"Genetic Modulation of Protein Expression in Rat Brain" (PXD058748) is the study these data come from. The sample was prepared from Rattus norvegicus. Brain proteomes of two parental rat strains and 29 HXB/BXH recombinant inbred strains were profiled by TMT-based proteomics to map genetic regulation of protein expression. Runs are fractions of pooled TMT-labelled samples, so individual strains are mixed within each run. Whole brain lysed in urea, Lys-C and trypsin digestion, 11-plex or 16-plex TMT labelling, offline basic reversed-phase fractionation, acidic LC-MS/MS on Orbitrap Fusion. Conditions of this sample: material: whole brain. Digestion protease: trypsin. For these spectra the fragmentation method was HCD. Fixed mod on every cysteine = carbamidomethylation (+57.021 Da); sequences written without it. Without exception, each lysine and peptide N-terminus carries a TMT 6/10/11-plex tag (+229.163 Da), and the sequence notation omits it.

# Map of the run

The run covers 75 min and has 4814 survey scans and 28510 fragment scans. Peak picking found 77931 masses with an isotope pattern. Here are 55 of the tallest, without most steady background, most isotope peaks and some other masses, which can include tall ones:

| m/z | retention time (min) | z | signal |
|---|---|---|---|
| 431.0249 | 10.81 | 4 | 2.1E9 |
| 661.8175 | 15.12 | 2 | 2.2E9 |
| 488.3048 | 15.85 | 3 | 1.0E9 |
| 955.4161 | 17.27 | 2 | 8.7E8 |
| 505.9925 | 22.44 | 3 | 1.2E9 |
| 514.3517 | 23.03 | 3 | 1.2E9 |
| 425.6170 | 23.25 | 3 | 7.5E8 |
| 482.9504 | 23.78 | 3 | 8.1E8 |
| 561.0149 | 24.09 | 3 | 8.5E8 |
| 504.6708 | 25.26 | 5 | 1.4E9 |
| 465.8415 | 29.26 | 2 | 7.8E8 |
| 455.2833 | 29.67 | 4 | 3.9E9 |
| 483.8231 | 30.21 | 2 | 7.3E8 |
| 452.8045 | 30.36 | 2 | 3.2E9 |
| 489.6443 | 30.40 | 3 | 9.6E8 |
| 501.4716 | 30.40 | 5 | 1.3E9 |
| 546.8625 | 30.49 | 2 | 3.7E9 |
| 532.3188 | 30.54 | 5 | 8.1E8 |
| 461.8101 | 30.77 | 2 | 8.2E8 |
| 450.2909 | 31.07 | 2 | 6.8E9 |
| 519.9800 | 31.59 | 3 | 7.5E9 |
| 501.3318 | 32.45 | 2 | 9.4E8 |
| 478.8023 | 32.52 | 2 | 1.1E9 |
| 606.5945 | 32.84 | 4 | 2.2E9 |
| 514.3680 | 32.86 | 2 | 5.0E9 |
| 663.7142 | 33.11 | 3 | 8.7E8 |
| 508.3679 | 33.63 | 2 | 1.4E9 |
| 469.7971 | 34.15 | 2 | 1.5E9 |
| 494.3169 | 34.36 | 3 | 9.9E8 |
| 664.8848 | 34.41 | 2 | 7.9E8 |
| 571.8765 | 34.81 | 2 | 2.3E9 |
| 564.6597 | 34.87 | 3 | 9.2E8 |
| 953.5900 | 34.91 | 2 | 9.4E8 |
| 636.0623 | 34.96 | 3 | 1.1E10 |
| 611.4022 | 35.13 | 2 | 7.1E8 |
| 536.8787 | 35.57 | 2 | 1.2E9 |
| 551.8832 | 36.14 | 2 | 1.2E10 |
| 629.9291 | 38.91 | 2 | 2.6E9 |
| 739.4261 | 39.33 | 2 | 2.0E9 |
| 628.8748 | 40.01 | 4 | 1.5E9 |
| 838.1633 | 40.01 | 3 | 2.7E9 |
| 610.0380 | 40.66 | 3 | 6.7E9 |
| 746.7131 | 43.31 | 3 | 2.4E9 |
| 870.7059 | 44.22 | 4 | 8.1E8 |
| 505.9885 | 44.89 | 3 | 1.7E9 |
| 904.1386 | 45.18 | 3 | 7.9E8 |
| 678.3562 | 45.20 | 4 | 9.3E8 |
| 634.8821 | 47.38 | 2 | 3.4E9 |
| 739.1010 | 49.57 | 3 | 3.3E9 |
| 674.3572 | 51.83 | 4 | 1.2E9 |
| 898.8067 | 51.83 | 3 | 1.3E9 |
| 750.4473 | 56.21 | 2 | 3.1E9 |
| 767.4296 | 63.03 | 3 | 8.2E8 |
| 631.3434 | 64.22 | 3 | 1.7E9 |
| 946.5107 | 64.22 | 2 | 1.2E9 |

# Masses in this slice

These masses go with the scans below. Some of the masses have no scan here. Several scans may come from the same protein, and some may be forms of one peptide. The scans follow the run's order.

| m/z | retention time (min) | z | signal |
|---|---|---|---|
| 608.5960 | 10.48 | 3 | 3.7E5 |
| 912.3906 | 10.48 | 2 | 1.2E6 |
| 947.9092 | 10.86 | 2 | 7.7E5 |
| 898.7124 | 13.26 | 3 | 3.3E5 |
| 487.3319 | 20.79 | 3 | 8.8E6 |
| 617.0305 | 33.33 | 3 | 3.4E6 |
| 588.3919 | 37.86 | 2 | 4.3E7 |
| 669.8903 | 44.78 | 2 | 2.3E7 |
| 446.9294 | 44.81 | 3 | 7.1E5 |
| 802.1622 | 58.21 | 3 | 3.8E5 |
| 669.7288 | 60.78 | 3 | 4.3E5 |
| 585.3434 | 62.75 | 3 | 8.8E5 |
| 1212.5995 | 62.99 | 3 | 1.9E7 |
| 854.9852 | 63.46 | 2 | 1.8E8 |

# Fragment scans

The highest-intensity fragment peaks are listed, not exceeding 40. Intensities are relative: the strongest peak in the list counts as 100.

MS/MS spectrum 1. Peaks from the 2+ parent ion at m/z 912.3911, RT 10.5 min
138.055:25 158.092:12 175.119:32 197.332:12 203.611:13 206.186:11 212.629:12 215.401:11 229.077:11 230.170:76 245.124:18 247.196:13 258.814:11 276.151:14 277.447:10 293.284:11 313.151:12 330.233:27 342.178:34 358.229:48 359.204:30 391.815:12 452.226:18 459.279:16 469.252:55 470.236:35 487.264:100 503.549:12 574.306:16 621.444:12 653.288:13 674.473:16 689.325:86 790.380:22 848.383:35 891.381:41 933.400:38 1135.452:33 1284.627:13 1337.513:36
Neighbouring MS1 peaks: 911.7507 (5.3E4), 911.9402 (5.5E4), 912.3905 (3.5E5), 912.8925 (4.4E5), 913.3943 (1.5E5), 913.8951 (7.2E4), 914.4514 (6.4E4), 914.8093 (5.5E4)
Rank 1: QESDEDSDSDQPSR [0.99]
From: RNA polymerase-associated protein CTR9 homolog (Ctr9, G3V897)
Ion assignments:
y1+ +R 175.119
y3+ +PS 359.204
y8+ 891.381
b1+ +Q 358.229
b2+ +E 487.264
b3+ +S 574.306
b4+ +D 689.325
b6+ +ED 933.400
b8+ +SD 1135.452
b10+ +SD 1337.513
y1-NH3+ 158.092
y2-NH3+ 245.124
y3-NH3+ 342.178
y4-H2O+ 469.252
a1+ 330.233
a2+ 459.279
int(QPS) 313.151
tag ion 230.170

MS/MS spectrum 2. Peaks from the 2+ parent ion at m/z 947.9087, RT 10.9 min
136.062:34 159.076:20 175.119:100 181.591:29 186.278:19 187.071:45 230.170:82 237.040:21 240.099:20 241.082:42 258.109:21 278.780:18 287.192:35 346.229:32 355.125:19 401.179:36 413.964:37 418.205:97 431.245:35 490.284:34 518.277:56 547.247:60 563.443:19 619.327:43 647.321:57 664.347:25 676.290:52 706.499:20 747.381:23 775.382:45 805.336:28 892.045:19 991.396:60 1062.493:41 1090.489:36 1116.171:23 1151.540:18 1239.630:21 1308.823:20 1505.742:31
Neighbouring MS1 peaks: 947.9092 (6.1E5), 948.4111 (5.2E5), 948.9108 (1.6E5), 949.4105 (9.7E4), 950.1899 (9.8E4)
Rank 1: GSGSEQEGEEEEGGER [0.99]
From: RNA polymerase-associated protein CTR9 homolog (Ctr9, G3V897)
Ion assignments:
y1+ +R 175.119
y4+ +GGE 418.205
y5+ +E 547.247
y6+ +E 676.290
y7+ +E 805.336
y9+ +GE 991.396
b1+ +G 287.192
b3+ +SG 431.245
b4+ +S 518.277
b5+ +E 647.321
b6+ +Q 775.382
b9+ +EGE 1090.489
y4-NH3+ 401.179
a2+ 346.229
a4+ 490.284
a5+ 619.327
a6+ 747.381
a9+ 1062.493
int(EG-CO) 159.076
int(EG) 187.071
int(EQ-H2O) 240.099
int(EQ) 258.109
tag ion 230.170

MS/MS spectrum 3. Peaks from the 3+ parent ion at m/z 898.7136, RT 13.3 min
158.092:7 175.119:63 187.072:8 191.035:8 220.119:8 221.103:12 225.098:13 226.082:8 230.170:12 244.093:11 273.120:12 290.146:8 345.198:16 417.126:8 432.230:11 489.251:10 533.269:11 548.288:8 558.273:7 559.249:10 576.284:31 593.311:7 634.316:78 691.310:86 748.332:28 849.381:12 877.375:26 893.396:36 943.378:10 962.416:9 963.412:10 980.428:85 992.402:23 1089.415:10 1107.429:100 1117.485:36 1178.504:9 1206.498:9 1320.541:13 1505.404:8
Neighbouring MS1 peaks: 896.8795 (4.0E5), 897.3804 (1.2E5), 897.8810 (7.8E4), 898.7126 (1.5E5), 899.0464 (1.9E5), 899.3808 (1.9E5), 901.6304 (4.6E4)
Rank 1: DSGSDGEDDVNEQHSGSDTGSVDR [0.99]
From: Protein IWS1 homolog (Iws1, Q3SWT4)
Ion assignments:
y1+ +R 175.119
y2+ +D 290.146
y5+ +GSV 533.269
y6+ +T 634.316
y9+ +GSD 893.396
y10+ +S 980.428
y11+ +H 1117.485
y11++ 559.249
b1+ +D 345.198
b2+ +S 432.230
b3+ +G 489.251
b4+ +S 576.284
b5+ +D 691.310
b6+ +G 748.332
b7+ +E 877.375
b8+ +D 992.402
b9+ +D 1107.429
b10+ +V 1206.498
b11+ +N 1320.541
y1-NH3+ 158.092
y2-NH3+ 273.120
y10-H2O+ 962.416
y10-NH3+ 963.412
b4-H2O+ 558.273
b9-H2O+ 1089.415
a4+ 548.288
a7+ 849.381
a10+ 1178.504
int(GE) 187.072
int(HS) 225.098
int(NE-H2O) 226.082
int(NE) 244.093
int(DGED) 417.126
tag ion 230.170

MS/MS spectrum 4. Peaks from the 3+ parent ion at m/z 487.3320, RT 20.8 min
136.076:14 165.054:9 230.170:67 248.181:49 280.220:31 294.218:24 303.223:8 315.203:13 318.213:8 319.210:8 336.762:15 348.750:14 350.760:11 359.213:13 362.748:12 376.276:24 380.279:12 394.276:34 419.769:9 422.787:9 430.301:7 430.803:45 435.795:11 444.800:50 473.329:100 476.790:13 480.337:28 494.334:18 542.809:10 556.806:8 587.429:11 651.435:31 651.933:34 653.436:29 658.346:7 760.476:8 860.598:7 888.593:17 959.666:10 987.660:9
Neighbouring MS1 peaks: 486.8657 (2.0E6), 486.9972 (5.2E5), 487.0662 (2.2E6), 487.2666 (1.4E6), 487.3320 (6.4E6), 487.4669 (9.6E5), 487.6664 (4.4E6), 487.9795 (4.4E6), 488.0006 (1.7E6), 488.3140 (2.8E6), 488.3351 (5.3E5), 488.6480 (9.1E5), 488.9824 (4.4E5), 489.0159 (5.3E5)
Rank 1: KLSTVPK [0.99]
From: Phosphatidylinositol 3,4,5-trisphosphate-dependent Rac exchanger 1 protein (Prex1, A0A8I6GLR6)
Ion assignments:
y1+ +K 376.276
y2+ +P 473.329
y5+ +STV 760.476
b1+ +K 587.429
b1++ 294.218
b2++ +L 350.760
b3++ +S 394.276
b4+ +T 888.593
b4++ 444.800
b5+ +V 987.660
b5++ 494.334
b4-H2O++ 435.795
a4+ 860.598
a5+ 959.666
tag ion 230.170

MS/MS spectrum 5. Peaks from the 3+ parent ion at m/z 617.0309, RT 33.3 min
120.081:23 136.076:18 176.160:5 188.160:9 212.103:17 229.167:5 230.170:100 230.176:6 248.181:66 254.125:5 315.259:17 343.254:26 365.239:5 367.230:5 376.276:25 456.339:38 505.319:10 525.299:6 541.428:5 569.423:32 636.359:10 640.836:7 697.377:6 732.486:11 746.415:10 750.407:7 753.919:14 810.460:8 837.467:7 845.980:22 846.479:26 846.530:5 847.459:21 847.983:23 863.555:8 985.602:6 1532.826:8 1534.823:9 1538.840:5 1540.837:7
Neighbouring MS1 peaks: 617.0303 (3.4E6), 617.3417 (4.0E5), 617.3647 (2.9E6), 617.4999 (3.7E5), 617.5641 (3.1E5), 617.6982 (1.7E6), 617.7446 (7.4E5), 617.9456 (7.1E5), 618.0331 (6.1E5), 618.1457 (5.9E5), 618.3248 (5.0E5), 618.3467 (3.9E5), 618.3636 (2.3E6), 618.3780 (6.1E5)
Rank 1: LLIYNRPNMEK [0.99]
From: Acyl-CoA synthetase short-chain family member 3, mitochondrial (Acss3, A0A0G2K047)
Ion assignments:
y1+ +K 376.276
y2+ +E 505.319
y3+ +M 636.359
y4+ +N 750.407
y5+ +P 847.459
y8++ +YNR 640.836
y9++ +I 697.377
y10++ +L 753.919
b1+ +L 343.254
b2+ +L 456.339
b3+ +I 569.423
b4+ +Y 732.486
b5+ +N 846.530
b6-NH3+ 985.602
a1+ 315.259
a3+ 541.428
int(PN) 212.103
Imm-Y 136.076
tag ion 230.170

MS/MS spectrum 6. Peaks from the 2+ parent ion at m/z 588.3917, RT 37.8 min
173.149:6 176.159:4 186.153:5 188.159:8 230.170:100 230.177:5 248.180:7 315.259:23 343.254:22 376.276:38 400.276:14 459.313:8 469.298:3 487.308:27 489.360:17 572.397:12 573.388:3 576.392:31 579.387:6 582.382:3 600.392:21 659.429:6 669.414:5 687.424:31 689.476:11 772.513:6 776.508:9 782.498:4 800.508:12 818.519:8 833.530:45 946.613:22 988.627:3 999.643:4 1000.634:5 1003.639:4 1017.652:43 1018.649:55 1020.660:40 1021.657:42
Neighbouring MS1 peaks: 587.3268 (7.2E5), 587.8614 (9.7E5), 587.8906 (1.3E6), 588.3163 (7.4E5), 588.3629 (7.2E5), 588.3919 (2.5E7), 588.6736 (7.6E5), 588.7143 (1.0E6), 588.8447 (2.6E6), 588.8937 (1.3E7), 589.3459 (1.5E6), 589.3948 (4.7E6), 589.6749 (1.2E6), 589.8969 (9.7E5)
Rank 1: LGSLSLK [0.70] or LGSISLK [0.30]
The I/L forms fit the peaks equally well.
From: Ras-specific guanine nucleotide-releasing factor 1 (Rasgrf1, P28818) (or a close relative)
Ion assignments (top candidate):
y1+ +K 376.276
y2+ +L 489.360
y3+ +S 576.392
y4+ +L 689.476
y5+ +S 776.508
y6+ +G 833.530
b1+ +L 343.254
b2+ +G 400.276
b3+ +S 487.308
b4+ +L 600.392
b5+ +S 687.424
b6+ +L 800.508
b3-H2O+ 469.298
b4-H2O+ 582.382
b5-H2O+ 669.414
b6-H2O+ 782.498
a1+ 315.259
a3+ 459.313
a4+ 572.397
a5+ 659.429
a6+ 772.513
p-H2O++ 579.387
tag ion 230.170

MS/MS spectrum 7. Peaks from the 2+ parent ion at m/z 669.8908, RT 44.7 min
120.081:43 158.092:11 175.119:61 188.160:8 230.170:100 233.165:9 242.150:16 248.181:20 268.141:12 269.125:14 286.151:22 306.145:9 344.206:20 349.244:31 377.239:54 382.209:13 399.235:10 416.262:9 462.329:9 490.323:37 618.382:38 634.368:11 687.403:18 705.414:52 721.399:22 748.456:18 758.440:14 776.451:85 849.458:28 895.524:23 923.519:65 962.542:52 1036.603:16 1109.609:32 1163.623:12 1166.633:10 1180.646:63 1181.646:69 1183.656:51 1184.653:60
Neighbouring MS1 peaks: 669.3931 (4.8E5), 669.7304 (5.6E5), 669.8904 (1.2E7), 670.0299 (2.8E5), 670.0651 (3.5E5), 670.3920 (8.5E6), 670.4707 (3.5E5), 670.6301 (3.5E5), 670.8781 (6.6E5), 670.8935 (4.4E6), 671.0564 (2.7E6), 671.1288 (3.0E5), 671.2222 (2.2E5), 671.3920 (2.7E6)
Rank 1: FLQSAFLQR [0.99]
From: Phosphatidylinositol 3,4,5-trisphosphate-dependent Rac exchanger 1 protein (Prex1, A0A8I6GLR6)
Ion assignments:
y1+ +R 175.119
y3+ +LQ 416.262
y5+ +AF 634.368
y6+ +S 721.399
y7+ +Q 849.458
y8+ +L 962.542
b1+ +F 377.239
b2+ +L 490.323
b3+ +Q 618.382
b4+ +S 705.414
b5+ +A 776.451
b6+ +F 923.519
b7+ +L 1036.603
y1-NH3+ 158.092
y2-NH3+ 286.151
y3-NH3+ 399.235
b4-H2O+ 687.403
b5-H2O+ 758.440
a1+ 349.244
a2+ 462.329
a5+ 748.456
a6+ 895.524
int(LQ) 242.150
int(SAF) 306.145
Imm-F 120.081
tag ion 230.170

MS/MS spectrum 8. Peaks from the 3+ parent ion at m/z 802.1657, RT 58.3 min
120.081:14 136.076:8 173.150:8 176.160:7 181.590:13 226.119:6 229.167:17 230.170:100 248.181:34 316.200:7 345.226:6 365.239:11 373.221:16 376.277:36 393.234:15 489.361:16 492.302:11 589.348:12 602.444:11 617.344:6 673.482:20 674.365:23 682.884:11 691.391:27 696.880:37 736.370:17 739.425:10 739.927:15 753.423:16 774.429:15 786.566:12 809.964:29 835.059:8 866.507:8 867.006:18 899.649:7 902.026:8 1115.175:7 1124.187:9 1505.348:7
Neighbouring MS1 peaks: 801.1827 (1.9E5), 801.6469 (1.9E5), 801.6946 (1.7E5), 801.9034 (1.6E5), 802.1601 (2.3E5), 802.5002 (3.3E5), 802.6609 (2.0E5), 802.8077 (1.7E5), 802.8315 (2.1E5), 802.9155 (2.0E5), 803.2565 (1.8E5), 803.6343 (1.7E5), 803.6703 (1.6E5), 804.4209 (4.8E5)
Rank 1: YVEDGKNQLLLALLK [0.99]
From: Phosphatidylinositol 3,4,5-trisphosphate-dependent Rac exchanger 1 protein (Prex1, A0A8I6GLR6)
Ion assignments:
y1+ +K 376.277
y2+ +L 489.361
y3+ +L 602.444
y4+ +A 673.482
y5+ +L 786.566
y6+ +L 899.649
y11++ 835.059
b1+ +Y 393.234
b2+ +V 492.302
b4+ +ED 736.370
b8++ 696.880
b9++ +L 753.423
b10++ +L 809.964
b11++ +L 866.507
b12++ +A 902.026
a1+ 365.239
Imm-Y 136.076
tag ion 230.170

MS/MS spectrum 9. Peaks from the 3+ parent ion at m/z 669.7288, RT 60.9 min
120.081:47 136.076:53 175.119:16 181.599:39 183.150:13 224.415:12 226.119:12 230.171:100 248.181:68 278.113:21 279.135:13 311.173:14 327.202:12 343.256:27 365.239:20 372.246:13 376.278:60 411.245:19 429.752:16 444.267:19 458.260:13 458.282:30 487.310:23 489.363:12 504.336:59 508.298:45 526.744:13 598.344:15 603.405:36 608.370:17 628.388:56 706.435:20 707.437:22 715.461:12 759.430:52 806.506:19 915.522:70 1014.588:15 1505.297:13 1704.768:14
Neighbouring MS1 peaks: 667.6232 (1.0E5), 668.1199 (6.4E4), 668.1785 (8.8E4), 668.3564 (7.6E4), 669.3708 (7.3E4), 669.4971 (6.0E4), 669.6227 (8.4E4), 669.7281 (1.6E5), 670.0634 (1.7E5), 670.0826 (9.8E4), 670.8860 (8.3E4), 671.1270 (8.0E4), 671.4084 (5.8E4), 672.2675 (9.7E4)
Rank 1: DVALMVGVYNLVQK [0.99]
From: X-ray repair cross-complementing protein 6 (G22p1, Q8VIB1)
Ion assignments:
y1+ +K 376.278
y2+ +Q 504.336
y3+ +V 603.405
b2+ +DV 444.267
b4+ +AL 628.388
b5+ +M 759.430
b7+ +VG 915.522
b8+ +V 1014.588
a3+ 487.310
int(NLV) 327.202
Imm-Y 136.076
tag ion 230.171

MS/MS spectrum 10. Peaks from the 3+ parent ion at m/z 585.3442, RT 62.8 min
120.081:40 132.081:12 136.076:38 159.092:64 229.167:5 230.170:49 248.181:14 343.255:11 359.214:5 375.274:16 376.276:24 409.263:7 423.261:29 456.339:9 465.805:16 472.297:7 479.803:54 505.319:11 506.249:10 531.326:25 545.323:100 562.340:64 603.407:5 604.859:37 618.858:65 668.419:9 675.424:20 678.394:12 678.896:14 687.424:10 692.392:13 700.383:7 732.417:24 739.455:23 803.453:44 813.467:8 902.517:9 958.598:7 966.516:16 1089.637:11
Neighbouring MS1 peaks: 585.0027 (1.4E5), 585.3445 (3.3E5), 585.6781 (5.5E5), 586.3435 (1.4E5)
Rank 1: M[Oxidation]ELLAYLLGEK [0.99]
From: Glutathione S-transferase kappa 1 (Gstk1, P24473)
Ion assignments:
y1+ +K 376.276
y2+ +E 505.319
y3+ +G 562.340
y4+ +L 675.424
b2+ +M[Oxidation]E 506.249
b4+ +LL 732.417
b5+ +A 803.453
b6+ +Y 966.516
b4-CH4SO+ 668.419
b5-CH4SO+ 739.455
b6-CH4SO+ 902.517
Imm-Y 136.076
tag ion 230.170

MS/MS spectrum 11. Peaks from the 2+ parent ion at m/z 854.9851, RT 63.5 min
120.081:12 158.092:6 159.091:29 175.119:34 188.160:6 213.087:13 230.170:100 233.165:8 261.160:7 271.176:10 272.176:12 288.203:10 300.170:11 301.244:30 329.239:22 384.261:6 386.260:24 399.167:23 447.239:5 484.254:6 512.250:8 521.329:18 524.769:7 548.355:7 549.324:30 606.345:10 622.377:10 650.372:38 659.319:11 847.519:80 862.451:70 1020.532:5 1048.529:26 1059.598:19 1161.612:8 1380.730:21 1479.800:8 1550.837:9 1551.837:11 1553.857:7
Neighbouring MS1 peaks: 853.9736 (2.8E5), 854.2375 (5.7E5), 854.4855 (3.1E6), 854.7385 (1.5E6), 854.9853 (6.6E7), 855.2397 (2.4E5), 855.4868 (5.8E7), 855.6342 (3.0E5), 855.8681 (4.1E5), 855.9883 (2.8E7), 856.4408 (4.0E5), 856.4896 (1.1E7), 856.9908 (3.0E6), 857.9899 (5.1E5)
Rank 1: VGYTPDWIFLLR [0.99]
From: Clathrin heavy chain 1 (Cltc, P11442)
Ion assignments:
y1+ +R 175.119
y2+ +L 288.203
y4+ +FL 548.355
y6+ +WI 847.519
y8+ +PD 1059.598
y11+ +GYT 1380.730
b1+ +V 329.239
b2+ +G 386.260
b3+ +Y 549.324
b4+ +T 650.372
b6+ +PD 862.451
b7+ +W 1048.529
b8+ +I 1161.612
y1-NH3+ 158.092
y2-NH3+ 271.176
y3-NH3+ 384.261
a1+ 301.244
a3+ 521.329
a4+ 622.377
a7+ 1020.532
int(PD) 213.087
int(IF-CO) 233.165
int(IF) 261.160
int(WI-CO) 272.176
int(WI) 300.170
int(PDW) 399.167
int(WIF) 447.239
int(PDWI) 512.250
int(PDWIF) 659.319
Imm-F 120.081
Imm-W 159.091
tag ion 230.170

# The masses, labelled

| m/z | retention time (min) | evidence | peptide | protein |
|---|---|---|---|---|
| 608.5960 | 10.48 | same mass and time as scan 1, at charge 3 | QESDEDSDSDQPSR | Ctr9 |
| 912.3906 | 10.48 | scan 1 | QESDEDSDSDQPSR | Ctr9 |
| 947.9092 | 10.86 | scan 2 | GSGSEQEGEEEEGGER | Ctr9 |
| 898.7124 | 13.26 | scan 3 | DSGSDGEDDVNEQHSGSDTGSVDR | Iws1 |
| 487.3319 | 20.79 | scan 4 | KLSTVPK | Prex1 |
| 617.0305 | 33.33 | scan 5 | LLIYNRPNMEK | Acss3 |
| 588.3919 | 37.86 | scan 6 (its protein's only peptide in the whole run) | LGSLSLK (I or L uncertain) | Rasgrf1 (or a close relative) (rests on one peptide) |
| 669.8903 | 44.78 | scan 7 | FLQSAFLQR | Prex1 |
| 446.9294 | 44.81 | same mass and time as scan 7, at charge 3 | FLQSAFLQR | Prex1 |
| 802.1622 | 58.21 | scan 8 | YVEDGKNQLLLALLK | Prex1 |
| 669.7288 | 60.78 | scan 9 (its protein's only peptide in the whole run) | DVALMVGVYNLVQK | G22p1 (rests on one peptide) |
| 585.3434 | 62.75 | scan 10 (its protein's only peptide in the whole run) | M[Oxidation]ELLAYLLGEK | Gstk1 (rests on one peptide) |
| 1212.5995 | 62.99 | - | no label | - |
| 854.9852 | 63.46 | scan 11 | VGYTPDWIFLLR | Cltc |

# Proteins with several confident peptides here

- Scans 1 and 2: 2 peptides of RNA polymerase-associated protein CTR9 homolog (Ctr9, G3V897). These scans cover residues 940-955 and 1077-1090 of its 1173 residues.
- Scans 4, 7 and 8: 3 peptides of Phosphatidylinositol 3,4,5-trisphosphate-dependent Rac exchanger 1 protein (Prex1, A0A8I6GLR6). These scans cover residues 65-73, 429-435 and 1286-1300 of its 1646 residues.